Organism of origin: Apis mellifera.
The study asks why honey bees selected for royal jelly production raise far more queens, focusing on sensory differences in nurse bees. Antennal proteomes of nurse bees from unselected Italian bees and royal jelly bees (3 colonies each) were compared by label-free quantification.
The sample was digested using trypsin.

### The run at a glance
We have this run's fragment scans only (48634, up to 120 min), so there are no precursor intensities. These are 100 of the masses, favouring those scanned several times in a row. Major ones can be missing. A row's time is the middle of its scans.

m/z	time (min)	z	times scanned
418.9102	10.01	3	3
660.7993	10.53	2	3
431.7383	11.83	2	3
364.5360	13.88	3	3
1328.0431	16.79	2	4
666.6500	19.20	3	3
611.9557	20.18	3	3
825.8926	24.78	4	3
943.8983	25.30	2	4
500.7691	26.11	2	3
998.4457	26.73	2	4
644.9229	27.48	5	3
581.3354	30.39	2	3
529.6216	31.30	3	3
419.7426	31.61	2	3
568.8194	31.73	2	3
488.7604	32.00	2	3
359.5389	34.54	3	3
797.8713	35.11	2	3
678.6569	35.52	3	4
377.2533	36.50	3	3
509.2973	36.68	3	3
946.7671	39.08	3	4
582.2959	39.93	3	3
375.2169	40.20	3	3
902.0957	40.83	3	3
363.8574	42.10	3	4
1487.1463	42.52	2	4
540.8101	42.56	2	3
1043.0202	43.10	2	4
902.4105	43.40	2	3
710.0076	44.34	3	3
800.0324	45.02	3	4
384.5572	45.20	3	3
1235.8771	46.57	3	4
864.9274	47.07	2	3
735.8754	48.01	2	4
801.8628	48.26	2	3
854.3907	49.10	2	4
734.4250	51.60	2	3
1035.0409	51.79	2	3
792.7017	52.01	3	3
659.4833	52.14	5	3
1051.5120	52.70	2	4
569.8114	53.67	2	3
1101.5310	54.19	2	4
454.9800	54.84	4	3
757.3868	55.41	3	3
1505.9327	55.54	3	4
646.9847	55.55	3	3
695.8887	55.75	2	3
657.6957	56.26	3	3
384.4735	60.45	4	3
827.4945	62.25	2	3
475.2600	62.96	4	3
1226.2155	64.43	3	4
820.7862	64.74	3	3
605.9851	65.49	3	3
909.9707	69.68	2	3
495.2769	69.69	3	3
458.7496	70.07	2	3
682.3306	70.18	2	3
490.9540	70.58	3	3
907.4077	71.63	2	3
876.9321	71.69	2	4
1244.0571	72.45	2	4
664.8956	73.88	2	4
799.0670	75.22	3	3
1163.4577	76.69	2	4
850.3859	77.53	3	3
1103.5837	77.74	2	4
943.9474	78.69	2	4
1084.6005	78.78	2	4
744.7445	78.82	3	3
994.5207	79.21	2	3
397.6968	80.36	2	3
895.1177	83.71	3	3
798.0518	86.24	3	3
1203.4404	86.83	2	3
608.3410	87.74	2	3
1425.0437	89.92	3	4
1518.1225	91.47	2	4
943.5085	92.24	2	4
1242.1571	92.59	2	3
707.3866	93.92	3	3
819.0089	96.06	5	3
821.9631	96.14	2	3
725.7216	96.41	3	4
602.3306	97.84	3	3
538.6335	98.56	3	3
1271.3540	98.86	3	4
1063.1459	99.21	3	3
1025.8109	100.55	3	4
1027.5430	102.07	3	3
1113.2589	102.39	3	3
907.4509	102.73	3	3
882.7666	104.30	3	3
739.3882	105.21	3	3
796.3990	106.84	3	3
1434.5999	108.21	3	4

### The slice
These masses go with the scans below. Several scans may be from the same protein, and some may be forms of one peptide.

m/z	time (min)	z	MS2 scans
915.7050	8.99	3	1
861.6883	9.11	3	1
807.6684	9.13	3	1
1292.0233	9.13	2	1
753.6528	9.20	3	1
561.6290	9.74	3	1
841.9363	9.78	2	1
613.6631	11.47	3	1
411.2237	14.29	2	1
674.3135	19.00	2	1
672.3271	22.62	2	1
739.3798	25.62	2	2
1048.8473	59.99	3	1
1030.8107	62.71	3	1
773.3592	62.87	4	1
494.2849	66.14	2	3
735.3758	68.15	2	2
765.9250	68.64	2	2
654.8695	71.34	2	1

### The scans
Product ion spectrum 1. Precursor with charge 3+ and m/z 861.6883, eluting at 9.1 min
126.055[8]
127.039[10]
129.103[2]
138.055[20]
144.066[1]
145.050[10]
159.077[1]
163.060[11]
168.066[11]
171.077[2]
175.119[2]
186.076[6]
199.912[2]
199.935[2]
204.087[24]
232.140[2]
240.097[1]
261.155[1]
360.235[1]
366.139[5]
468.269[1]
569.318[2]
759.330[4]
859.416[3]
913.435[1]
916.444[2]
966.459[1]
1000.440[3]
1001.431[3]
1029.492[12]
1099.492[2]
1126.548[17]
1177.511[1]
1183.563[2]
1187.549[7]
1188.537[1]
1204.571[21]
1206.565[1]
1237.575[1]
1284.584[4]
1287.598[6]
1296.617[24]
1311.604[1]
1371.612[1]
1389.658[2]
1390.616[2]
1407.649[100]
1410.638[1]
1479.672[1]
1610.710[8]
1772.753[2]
Ions assigned: 175.119 = y1 | 232.140 = y2 | 468.269 = y4 | 569.318 = y5 | 913.435 = y8 | 138.055 = oxonium HexNAc fragment | 144.066 = oxonium HexNAc fragment | 168.066 = oxonium HexNAc-2H2O | 186.076 = oxonium HexNAc-H2O | 204.087 = oxonium HexNAc | 366.139 = oxonium HexHexNAc | 1204.571 = Y0 | 1407.649 = Y1 | 1610.710 = Y2
Match: GYATN(HexNAc2Hex6)ETHVGR
Est. probability: 0.90
Protein: Venom serine carboxypeptidase (C9WMM5)

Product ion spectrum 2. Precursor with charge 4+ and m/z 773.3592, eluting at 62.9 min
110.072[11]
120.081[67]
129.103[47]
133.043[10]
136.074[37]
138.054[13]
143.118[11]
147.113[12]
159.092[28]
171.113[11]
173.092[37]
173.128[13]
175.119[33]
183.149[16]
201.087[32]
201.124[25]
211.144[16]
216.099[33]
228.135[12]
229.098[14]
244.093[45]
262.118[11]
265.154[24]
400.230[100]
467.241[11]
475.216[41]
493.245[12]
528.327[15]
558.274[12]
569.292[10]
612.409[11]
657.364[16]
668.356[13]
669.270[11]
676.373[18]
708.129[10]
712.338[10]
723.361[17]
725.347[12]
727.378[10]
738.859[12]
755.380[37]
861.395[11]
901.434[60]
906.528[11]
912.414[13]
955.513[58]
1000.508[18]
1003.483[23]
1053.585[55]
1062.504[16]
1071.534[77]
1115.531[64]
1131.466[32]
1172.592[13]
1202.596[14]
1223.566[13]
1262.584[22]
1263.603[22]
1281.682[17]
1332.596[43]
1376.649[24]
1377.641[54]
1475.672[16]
Ions assigned: 175.119 = y1 | 400.230 = y3 | 528.327 = y4 | 657.364 = y5 | 901.434 = y7 | 1000.508 = y8 | 1115.531 = y9 | 558.274 = y9++ | 1262.584 = y10 | 1376.649 = y11 | 201.087 = b2 | 755.380 = y6-NH3 | 912.414 = b9-H2O | 173.092 = a2 | 120.081 = immonium F
Match: AESGIDQQTVDDINEVNFDVEDEKPQR
Est. probability: 0.90
Protein: OBP19 (Obp19, Q1W635)

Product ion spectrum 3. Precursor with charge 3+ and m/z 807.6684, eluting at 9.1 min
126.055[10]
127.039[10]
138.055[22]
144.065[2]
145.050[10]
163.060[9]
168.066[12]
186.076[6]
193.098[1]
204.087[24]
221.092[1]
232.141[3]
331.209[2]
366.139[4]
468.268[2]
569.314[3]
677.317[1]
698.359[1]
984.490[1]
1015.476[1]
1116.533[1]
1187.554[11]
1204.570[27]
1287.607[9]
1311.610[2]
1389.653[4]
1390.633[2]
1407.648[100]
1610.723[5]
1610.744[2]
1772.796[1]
Ions assigned: 232.141 = y2 | 331.209 = y3 | 468.268 = y4 | 569.314 = y5 | 698.359 = y6 | 984.490 = y9 | 221.092 = b2 | 193.098 = a2 | 138.055 = oxonium HexNAc fragment | 144.065 = oxonium HexNAc fragment | 168.066 = oxonium HexNAc-2H2O | 186.076 = oxonium HexNAc-H2O | 204.087 = oxonium HexNAc | 366.139 = oxonium HexHexNAc | 1204.570 = Y0 | 1407.648 = Y1 | 1610.723 = Y2 | 1772.796 = Y3
Match: GYATN(HexNAc2Hex5)ETHVGR
Est. probability: 0.90
Protein: Venom serine carboxypeptidase (C9WMM5)

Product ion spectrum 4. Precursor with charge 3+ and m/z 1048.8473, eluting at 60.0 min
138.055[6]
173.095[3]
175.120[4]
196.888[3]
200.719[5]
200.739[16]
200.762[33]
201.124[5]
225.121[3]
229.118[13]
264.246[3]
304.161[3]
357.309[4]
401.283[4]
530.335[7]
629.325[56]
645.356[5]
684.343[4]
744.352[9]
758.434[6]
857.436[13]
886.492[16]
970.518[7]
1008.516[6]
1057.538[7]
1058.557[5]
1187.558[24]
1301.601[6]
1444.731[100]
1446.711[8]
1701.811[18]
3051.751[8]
Ions assigned: -
Match: not identified

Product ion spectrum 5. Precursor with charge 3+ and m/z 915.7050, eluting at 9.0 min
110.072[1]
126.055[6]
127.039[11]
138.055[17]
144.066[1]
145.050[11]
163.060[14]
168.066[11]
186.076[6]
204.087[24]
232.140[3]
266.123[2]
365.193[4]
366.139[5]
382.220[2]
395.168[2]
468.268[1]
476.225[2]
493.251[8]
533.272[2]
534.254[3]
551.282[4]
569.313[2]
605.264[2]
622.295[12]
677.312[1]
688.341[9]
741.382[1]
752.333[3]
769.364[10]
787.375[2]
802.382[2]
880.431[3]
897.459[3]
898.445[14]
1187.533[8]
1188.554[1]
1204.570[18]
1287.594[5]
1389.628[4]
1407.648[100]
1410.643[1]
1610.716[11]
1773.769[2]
Ions assigned: 232.140 = y2 | 468.268 = y4 | 569.313 = y5 | 138.055 = oxonium HexNAc fragment | 144.066 = oxonium HexNAc fragment | 168.066 = oxonium HexNAc-2H2O | 186.076 = oxonium HexNAc-H2O | 204.087 = oxonium HexNAc | 366.139 = oxonium HexHexNAc | 1204.570 = Y0 | 1407.648 = Y1 | 1610.716 = Y2 | 110.072 = immonium H
Match: GYATN(HexNAc2Hex7)ETHVGR
Est. probability: 0.90
Protein: Venom serine carboxypeptidase (C9WMM5)

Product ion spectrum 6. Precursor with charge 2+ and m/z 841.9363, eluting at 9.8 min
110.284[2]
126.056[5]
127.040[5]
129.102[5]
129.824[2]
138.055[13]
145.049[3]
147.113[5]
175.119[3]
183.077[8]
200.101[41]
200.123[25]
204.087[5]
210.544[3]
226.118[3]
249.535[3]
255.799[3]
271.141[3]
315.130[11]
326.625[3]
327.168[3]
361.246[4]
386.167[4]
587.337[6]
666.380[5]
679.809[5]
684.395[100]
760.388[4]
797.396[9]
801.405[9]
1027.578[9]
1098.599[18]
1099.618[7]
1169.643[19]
Ions assigned: 147.113 = y1 | 361.246 = y3 | 587.337 = y5 | 684.395 = y6 | 1027.578 = y9 | 1098.599 = y10 | 1169.643 = y11 | 200.101 = b2 | 271.141 = b3 | 129.102 = y1-H2O | 666.380 = y6-H2O | 183.077 = b2-NH3 | 760.388 = b15-NH3++ | 315.130 = ANE internal | 386.167 = ANEA internal
Match: AQANEAATNKPPETIK
Est. probability: 0.99
Protein: 26S proteasome non-ATPase regulatory subunit 4 (409609, A0A7M7R3T3)

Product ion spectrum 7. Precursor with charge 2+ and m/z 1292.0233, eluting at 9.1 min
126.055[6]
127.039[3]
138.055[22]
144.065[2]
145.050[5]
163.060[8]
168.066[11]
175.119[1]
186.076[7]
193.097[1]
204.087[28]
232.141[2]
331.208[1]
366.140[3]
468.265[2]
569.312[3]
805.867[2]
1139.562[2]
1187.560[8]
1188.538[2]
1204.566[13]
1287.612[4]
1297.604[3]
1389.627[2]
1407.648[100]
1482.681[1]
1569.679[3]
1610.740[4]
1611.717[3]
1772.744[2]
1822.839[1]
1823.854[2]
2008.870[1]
Ions assigned: 175.119 = y1 | 232.141 = y2 | 331.208 = y3 | 468.265 = y4 | 569.312 = y5 | 193.097 = a2 | 138.055 = oxonium HexNAc fragment | 144.065 = oxonium HexNAc fragment | 168.066 = oxonium HexNAc-2H2O | 186.076 = oxonium HexNAc-H2O | 204.087 = oxonium HexNAc | 366.140 = oxonium HexHexNAc | 805.867 = Y2++ | 1204.566 = Y0 | 1407.648 = Y1
Match: GYATN(HexNAc2Hex6)ETHVGR
Est. probability: 0.90
Protein: Venom serine carboxypeptidase (C9WMM5)

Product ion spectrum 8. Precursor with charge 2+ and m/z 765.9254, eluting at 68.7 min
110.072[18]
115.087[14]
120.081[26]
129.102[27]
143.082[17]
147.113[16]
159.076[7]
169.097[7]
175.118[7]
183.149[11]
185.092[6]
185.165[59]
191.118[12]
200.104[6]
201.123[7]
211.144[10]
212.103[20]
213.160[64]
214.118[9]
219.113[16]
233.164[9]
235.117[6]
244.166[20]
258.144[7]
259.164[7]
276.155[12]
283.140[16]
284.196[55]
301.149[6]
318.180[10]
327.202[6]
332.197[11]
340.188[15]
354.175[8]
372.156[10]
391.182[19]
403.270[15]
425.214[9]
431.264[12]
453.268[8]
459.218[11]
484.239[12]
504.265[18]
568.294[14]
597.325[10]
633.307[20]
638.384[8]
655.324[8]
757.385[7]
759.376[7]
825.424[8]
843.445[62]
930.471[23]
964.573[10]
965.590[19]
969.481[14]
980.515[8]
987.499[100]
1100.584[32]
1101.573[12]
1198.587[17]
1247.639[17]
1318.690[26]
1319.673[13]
Ions assigned: 147.113 = y1 | 276.155 = y2 | 391.182 = y3 | 504.265 = y4 | 633.307 = y5 | 843.445 = y7 | 930.471 = y8 | 987.499 = y9 | 1100.584 = y10 | 1247.639 = y11 | 1318.690 = y12 | 213.160 = b2 | 284.196 = b3 | 431.264 = b4 | 129.102 = y1-H2O | 258.144 = y2-H2O | 969.481 = y9-H2O | 185.165 = a2 | 403.270 = a4 | 183.149 = PI-CO internal | 185.092 = SP internal | 191.118 = AF-CO internal | 211.144 = PI internal | 219.113 = AF internal | 318.180 = VAF internal | 332.197 = AFI internal | 340.188 = PIE internal | 453.268 = PIEI internal | 568.294 = PIEID internal | 120.081 = immonium F
Match: IVAFIGSPIEIDEK
Est. probability: 0.99
Protein: 26S proteasome non-ATPase regulatory subunit 4 (409609, A0A7M7R3T3)

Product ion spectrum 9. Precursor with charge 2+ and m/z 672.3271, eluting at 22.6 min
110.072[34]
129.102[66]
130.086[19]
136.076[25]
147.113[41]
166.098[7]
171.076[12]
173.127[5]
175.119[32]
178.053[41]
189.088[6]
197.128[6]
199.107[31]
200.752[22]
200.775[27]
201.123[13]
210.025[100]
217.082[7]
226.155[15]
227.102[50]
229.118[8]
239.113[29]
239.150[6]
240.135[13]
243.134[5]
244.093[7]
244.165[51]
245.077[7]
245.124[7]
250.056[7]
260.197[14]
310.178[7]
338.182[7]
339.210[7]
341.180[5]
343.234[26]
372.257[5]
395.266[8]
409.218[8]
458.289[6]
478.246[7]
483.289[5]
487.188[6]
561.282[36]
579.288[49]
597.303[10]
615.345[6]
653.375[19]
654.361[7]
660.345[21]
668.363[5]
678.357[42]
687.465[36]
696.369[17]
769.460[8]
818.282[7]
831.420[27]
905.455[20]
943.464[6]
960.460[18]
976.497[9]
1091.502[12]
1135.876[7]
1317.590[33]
Ions assigned: -
Match: none found
Some peaks fit a peptide that may have been co-isolated: HTVASTVPEMESEDQKPK, charge 3, m/z 671.66; its peaks: 147.113 = y1 | 239.113 = b2 | 244.165 = y2 | 338.182 = b3 | 409.218 = b4 | 597.303 = b6 | 615.345 = y5 | 696.369 = b7 | 831.420 = y7 | 960.460 = y8 | 1091.502 = y9

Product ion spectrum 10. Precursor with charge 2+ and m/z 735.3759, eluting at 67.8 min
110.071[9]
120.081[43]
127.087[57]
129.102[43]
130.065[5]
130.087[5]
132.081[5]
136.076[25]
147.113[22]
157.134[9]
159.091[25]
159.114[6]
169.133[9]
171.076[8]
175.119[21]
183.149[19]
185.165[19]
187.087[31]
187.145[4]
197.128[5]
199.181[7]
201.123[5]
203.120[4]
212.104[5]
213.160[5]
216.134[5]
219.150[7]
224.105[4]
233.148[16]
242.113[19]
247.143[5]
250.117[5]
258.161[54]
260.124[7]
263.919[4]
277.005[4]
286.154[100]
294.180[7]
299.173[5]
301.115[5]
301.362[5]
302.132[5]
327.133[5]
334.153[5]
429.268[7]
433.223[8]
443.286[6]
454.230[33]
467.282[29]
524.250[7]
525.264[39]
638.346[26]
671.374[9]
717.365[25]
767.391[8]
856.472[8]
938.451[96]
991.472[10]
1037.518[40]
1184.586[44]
Ions assigned: 147.113 = y1 | 454.230 = y4 | 525.264 = y5 | 638.346 = y6 | 767.391 = y7 | 938.451 = y9 | 1037.518 = y10 | 1184.586 = y11 | 286.154 = b2 | 433.223 = b3 | 129.102 = y1-H2O | 130.087 = y1-NH3 | 216.134 = y2-H2O | 258.161 = a2 | 219.150 = FV-CO internal | 247.143 = FV internal | 301.115 = GNE internal | 334.153 = WF internal | 120.081 = immonium F | 136.076 = immonium Y | 159.091 = immonium W
Match: VWFVGNELAGYSK
Est. probability: 0.99
Protein: Venom serine carboxypeptidase (C9WMM5)

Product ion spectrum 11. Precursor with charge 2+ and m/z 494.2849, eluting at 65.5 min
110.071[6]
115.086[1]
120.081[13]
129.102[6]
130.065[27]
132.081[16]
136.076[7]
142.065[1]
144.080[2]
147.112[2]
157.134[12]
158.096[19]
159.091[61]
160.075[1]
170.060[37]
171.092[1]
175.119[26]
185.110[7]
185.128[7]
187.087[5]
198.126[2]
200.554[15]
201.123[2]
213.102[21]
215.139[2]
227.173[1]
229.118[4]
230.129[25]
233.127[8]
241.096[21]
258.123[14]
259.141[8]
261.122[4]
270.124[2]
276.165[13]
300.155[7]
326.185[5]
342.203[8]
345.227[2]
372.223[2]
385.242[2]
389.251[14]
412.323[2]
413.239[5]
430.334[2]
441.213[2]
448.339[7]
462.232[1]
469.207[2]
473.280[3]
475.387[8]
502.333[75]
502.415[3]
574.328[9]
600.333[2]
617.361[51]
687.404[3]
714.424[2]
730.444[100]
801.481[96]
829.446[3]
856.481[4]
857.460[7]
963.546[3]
Ions assigned: 175.119 = y1 | 276.165 = y2 | 389.251 = y3 | 502.333 = y4 | 617.361 = y5 | 730.444 = y6 | 801.481 = y7 | 258.123 = b2 | 259.141 = y2-NH3 | 372.223 = y3-NH3 | 600.333 = y5-NH3 | 230.129 = a2 | 157.134 = AL-CO internal | 185.128 = AL internal | 201.123 = LD-CO internal | 215.139 = IT internal | 227.173 = LI internal | 229.118 = LD internal | 300.155 = ALD internal | 342.203 = LDL internal | 413.239 = ALDL internal | 159.091 = immonium W
Match: WALDLITR
Est. probability: 0.99
Protein: Venom serine carboxypeptidase (C9WMM5)

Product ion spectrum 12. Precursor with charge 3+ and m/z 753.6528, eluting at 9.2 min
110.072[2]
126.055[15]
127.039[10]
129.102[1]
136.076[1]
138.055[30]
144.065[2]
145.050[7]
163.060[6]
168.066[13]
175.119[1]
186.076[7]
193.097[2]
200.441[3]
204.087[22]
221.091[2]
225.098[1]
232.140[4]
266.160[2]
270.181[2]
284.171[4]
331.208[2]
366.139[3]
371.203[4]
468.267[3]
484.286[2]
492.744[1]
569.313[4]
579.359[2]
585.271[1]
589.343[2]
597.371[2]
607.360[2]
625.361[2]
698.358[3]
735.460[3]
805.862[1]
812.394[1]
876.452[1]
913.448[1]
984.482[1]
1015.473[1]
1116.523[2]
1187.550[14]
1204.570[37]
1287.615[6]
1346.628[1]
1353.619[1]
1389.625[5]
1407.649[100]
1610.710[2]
Ions assigned: 175.119 = y1 | 232.140 = y2 | 331.208 = y3 | 468.267 = y4 | 569.313 = y5 | 698.358 = y6 | 812.394 = y7 | 913.448 = y8 | 984.482 = y9 | 492.744 = y9++ | 221.091 = b2 | 193.097 = a2 | 138.055 = oxonium HexNAc fragment | 144.065 = oxonium HexNAc fragment | 168.066 = oxonium HexNAc-2H2O | 186.076 = oxonium HexNAc-H2O | 204.087 = oxonium HexNAc | 366.139 = oxonium HexHexNAc | 805.862 = Y2++ | 1204.570 = Y0 | 1407.649 = Y1 | 1610.710 = Y2 | 110.072 = immonium H | 136.076 = immonium Y
Match: GYATN(HexNAc2Hex4)ETHVGR
Est. probability: 0.90
Protein: Venom serine carboxypeptidase (C9WMM5)

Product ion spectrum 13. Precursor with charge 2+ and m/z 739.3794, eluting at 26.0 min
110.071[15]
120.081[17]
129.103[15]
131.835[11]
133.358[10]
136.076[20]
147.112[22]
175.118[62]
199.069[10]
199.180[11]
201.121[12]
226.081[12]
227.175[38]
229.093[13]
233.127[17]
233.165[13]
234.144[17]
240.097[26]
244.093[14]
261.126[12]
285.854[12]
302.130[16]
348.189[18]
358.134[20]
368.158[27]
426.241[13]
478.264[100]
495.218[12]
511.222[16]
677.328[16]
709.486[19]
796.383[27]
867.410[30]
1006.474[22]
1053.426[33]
Ions assigned: -
Match: no reliable match

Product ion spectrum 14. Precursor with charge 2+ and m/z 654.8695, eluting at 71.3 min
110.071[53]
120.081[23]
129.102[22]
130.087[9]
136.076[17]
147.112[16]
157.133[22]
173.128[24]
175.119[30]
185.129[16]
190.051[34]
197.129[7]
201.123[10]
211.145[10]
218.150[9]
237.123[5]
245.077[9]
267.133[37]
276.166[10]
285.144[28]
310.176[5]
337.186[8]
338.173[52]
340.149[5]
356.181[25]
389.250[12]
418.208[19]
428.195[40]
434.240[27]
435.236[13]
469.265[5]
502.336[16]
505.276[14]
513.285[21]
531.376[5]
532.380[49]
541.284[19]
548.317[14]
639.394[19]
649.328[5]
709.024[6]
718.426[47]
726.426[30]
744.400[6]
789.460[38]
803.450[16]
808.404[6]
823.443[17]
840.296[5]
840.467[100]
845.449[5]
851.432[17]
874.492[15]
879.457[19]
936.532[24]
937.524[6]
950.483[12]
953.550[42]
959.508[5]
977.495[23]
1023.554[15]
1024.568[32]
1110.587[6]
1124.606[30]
Ions assigned: 175.119 = y1 | 435.236 = y3 | 548.317 = y4 | 718.426 = y6 | 789.460 = y7 | 936.532 = y8 | 1023.554 = y9 | 1124.606 = y10 | 185.129 = b2 | 874.492 = b9 | 418.208 = y3-NH3 | 953.550 = b10-H2O | 157.133 = a2 | 120.081 = immonium F | 136.076 = immonium Y
Match: ALTSFAGILPYR
Est. probability: 0.99
Protein: Nuclear pore protein (410343, A0A7M7R4M1)

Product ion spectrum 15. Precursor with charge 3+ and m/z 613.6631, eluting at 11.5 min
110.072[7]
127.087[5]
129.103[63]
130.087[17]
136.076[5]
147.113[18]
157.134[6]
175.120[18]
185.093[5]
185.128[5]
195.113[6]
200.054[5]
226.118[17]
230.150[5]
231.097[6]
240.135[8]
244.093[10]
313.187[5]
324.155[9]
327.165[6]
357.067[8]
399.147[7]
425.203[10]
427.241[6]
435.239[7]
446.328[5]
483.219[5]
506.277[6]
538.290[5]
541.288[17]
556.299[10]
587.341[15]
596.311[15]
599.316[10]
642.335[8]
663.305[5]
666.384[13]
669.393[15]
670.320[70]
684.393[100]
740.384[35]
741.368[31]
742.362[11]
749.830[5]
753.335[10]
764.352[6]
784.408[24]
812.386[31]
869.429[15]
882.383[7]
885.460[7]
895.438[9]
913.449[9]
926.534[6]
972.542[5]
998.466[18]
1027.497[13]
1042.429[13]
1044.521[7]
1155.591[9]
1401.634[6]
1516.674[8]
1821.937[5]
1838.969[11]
Against scan 6, this peptide measures about 156.11 Da heavier. The peaks in common include scan 6's y1, y5 and y6. Moved by the same mass: scan 6's b3 to 427.241 (b4 here).
Ions assigned: 147.113 = y1 | 587.341 = y5 | 684.393 = y6 | 926.534 = y8 | 427.241 = b4 | 541.288 = b5 | 670.320 = b6 | 741.368 = b7 | 913.449 = b9 | 1027.497 = b10 | 1155.591 = b11 | 129.103 = y1-H2O | 130.087 = y1-NH3 | 666.384 = y6-H2O | 895.438 = b9-H2O | 642.335 = a6 | 885.460 = a9 | 1838.969 = p | 195.113 = PP internal | 231.097 = ET internal | 244.093 = NE internal | 324.155 = PPE internal | 425.203 = PPET internal | 538.290 = PPETI internal
Match: RAQANEAATNKPPETIK
Est. probability: 0.99
Protein: 26S proteasome non-ATPase regulatory subunit 4 (409609, A0A7M7R3T3)

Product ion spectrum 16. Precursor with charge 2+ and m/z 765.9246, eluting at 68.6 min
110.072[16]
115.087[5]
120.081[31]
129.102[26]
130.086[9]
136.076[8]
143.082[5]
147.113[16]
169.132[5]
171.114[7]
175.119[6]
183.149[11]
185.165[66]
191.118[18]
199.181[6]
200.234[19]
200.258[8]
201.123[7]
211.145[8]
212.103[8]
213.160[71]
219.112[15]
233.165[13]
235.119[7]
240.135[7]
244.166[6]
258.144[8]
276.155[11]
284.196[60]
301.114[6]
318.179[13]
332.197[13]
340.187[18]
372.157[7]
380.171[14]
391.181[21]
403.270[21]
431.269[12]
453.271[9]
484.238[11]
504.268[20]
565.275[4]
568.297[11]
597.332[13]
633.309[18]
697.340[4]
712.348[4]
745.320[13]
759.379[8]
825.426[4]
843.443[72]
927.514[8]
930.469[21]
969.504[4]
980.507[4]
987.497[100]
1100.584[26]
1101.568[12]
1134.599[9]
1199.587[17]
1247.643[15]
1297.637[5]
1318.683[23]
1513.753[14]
Same precursor as scan 8 and at about the same time. Recurring here: scan 8's y4, y5, y7, y8, y9, y10, y11 and y12.
Ions assigned: 147.113 = y1 | 276.155 = y2 | 391.181 = y3 | 504.268 = y4 | 633.309 = y5 | 843.443 = y7 | 930.469 = y8 | 987.497 = y9 | 1100.584 = y10 | 1247.643 = y11 | 1318.683 = y12 | 213.160 = b2 | 284.196 = b3 | 431.269 = b4 | 129.102 = y1-H2O | 130.086 = y1-NH3 | 258.144 = y2-H2O | 825.426 = y7-H2O | 185.165 = a2 | 403.270 = a4 | 171.114 = VA internal | 183.149 = PI-CO internal | 191.118 = AF-CO internal | 211.145 = PI internal | 219.112 = AF internal | 318.179 = VAF internal | 332.197 = AFI internal | 340.187 = PIE internal | 453.271 = PIEI internal | 568.297 = PIEID internal | 697.340 = PIEIDE internal | 120.081 = immonium F
Match: IVAFIGSPIEIDEK
Est. probability: 0.99
Protein: 26S proteasome non-ATPase regulatory subunit 4 (409609, A0A7M7R3T3)

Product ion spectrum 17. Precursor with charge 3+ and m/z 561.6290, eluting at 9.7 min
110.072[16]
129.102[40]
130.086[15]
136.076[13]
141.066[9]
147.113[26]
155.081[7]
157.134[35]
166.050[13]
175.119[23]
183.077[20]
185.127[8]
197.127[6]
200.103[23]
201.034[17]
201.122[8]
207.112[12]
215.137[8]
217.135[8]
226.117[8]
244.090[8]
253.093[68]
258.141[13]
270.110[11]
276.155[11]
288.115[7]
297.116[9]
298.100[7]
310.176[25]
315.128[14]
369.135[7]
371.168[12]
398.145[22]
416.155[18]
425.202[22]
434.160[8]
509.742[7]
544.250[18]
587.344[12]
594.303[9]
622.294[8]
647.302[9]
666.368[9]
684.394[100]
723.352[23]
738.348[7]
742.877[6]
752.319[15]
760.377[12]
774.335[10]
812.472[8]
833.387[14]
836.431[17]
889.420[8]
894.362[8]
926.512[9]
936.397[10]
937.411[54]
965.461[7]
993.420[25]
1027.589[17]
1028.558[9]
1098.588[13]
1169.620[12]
The same neutral mass as scan 6, at another charge and at about the same time. Recurring here: that scan's b2, y1, y5, y6 and y9.
Ions assigned: 147.113 = y1 | 587.344 = y5 | 684.394 = y6 | 812.472 = y7 | 1027.589 = y9 | 200.103 = b2 | 129.102 = y1-H2O | 130.086 = y1-NH3 | 183.077 = b2-NH3 | 760.377 = b15-NH3++ | 315.128 = ANE internal | 425.202 = PPET internal
Match: AQANEAATNKPPETIK
Est. probability: 0.90
Protein: 26S proteasome non-ATPase regulatory subunit 4 (409609, A0A7M7R3T3)

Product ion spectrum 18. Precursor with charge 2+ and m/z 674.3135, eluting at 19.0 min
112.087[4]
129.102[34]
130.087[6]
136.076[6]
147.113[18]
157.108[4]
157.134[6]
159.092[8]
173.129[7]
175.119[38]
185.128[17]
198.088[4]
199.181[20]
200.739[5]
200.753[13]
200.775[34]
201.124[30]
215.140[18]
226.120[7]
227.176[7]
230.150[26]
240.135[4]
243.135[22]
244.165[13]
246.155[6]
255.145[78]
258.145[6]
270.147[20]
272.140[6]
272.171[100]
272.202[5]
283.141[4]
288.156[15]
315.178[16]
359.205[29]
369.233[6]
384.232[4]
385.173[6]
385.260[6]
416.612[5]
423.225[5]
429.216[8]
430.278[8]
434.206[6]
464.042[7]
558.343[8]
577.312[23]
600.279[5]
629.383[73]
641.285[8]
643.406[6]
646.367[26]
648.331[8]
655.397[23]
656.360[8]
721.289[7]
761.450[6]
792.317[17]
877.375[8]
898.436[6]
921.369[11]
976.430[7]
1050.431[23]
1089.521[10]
Ions assigned: 175.119 = y1 | 359.205 = y3 | 721.289 = y6 | 792.317 = y7 | 921.369 = y8 | 1050.431 = y9 | 185.128 = b2 | 157.108 = y1-H2O | 157.134 = a2 | 112.087 = immonium R-NH3
Match: IALEEASC(cam)DPSR
Est. probability: 0.99
Protein: Nuclear pore protein (410343, A0A7M7R4M1)

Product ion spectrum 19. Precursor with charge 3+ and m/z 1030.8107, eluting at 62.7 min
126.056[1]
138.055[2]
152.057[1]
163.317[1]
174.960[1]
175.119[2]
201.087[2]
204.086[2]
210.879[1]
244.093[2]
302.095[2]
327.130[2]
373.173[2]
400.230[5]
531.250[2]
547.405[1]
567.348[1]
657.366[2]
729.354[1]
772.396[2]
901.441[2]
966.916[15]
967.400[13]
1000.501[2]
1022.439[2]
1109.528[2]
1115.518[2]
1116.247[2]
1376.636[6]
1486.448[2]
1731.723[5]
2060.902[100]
Same neutral mass as scan 2, in a different charge state and at about the same time. Shared peaks include that scan's b2, y1, y3, y5, y7, y8, y9 and y11.
Ions assigned: 175.119 = y1 | 400.230 = y3 | 657.366 = y5 | 772.396 = y6 | 901.441 = y7 | 1000.501 = y8 | 1115.518 = y9 | 1376.636 = y11 | 201.087 = b2 | 729.354 = y12-H2O++ | 327.130 = b4-H2O
Match: AESGIDQQTVDDINEVNFDVEDEKPQR
Est. probability: 0.90
Protein: OBP19 (Obp19, Q1W635)

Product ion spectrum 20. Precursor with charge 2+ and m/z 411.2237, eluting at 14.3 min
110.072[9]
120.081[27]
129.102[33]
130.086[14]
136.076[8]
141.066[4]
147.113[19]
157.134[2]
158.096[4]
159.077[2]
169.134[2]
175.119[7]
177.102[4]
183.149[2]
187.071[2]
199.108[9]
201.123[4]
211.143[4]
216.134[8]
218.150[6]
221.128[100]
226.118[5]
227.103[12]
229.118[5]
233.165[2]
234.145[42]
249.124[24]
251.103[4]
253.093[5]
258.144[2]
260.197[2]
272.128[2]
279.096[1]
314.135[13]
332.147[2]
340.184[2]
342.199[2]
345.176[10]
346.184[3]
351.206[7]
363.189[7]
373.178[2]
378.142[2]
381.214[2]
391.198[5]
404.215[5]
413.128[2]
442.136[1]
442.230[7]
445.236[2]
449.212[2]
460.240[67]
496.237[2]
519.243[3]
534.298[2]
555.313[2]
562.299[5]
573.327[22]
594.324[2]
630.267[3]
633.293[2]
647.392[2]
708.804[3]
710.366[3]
Ions assigned: 147.113 = y1 | 234.145 = y2 | 363.189 = y3 | 460.240 = y4 | 573.327 = y5 | 249.124 = b2 | 129.102 = y1-H2O | 130.086 = y1-NH3 | 216.134 = y2-H2O | 345.176 = y3-H2O | 442.230 = y4-H2O | 555.313 = y5-H2O | 221.128 = a2 | 183.149 = IP-CO internal | 199.108 = PE-CO internal | 211.143 = IP internal | 227.103 = PE internal | 314.135 = PES internal | 120.081 = immonium F
Match: TFIPESK
Est. probability: 0.99
Protein: Venom serine carboxypeptidase (C9WMM5)

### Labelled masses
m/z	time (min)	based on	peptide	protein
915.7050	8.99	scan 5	GYATN(HexNAc2Hex7)ETHVGR	Venom serine carboxypeptidase (C9WMM5)
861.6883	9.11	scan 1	GYATN(HexNAc2Hex6)ETHVGR	Venom serine carboxypeptidase (C9WMM5)
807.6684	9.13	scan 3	GYATN(HexNAc2Hex5)ETHVGR	Venom serine carboxypeptidase (C9WMM5)
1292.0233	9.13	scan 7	GYATN(HexNAc2Hex6)ETHVGR	Venom serine carboxypeptidase (C9WMM5)
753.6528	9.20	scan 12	GYATN(HexNAc2Hex4)ETHVGR	Venom serine carboxypeptidase (C9WMM5)
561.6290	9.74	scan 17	AQANEAATNKPPETIK	26S proteasome non-ATPase regulatory subunit 4 (A0A7M7R3T3)
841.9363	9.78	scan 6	AQANEAATNKPPETIK	26S proteasome non-ATPase regulatory subunit 4 (A0A7M7R3T3)
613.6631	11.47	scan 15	RAQANEAATNKPPETIK	26S proteasome non-ATPase regulatory subunit 4 (A0A7M7R3T3)
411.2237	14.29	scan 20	TFIPESK	Venom serine carboxypeptidase (C9WMM5)
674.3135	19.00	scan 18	IALEEASC(cam)DPSR	Nuclear pore protein (A0A7M7R4M1)
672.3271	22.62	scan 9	unassigned	-
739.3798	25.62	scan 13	unassigned	-
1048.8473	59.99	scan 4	unassigned	-
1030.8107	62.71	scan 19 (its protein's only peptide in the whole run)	AESGIDQQTVDDINEVNFDVEDEKPQR	Obp19 (rests on one peptide)
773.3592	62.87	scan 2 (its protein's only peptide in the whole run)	AESGIDQQTVDDINEVNFDVEDEKPQR	Obp19 (rests on one peptide)
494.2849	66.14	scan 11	WALDLITR	Venom serine carboxypeptidase (C9WMM5)
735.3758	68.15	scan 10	VWFVGNELAGYSK	Venom serine carboxypeptidase (C9WMM5)
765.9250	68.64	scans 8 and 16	IVAFIGSPIEIDEK	26S proteasome non-ATPase regulatory subunit 4 (A0A7M7R3T3)
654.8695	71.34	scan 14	ALTSFAGILPYR	Nuclear pore protein (A0A7M7R4M1)

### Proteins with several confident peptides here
- Scans 1, 3, 5, 7, 10, 11, 12 and 20: 4 peptides of Venom serine carboxypeptidase (C9WMM5). These scans cover residues 165-175, 346-352, 417-429 and 453-460 of its 467 residues.
- Scans 6, 8, 15, 16 and 17: 3 peptides of 26S proteasome non-ATPase regulatory subunit 4 (409609, A0A7M7R3T3). These scans cover residues 108-121 and 237-253 of its 399 residues.
- Scans 14 and 18: 2 peptides of Nuclear pore protein (410343, A0A7M7R4M1). These scans cover residues 360-371 and 796-807 of its 824 residues.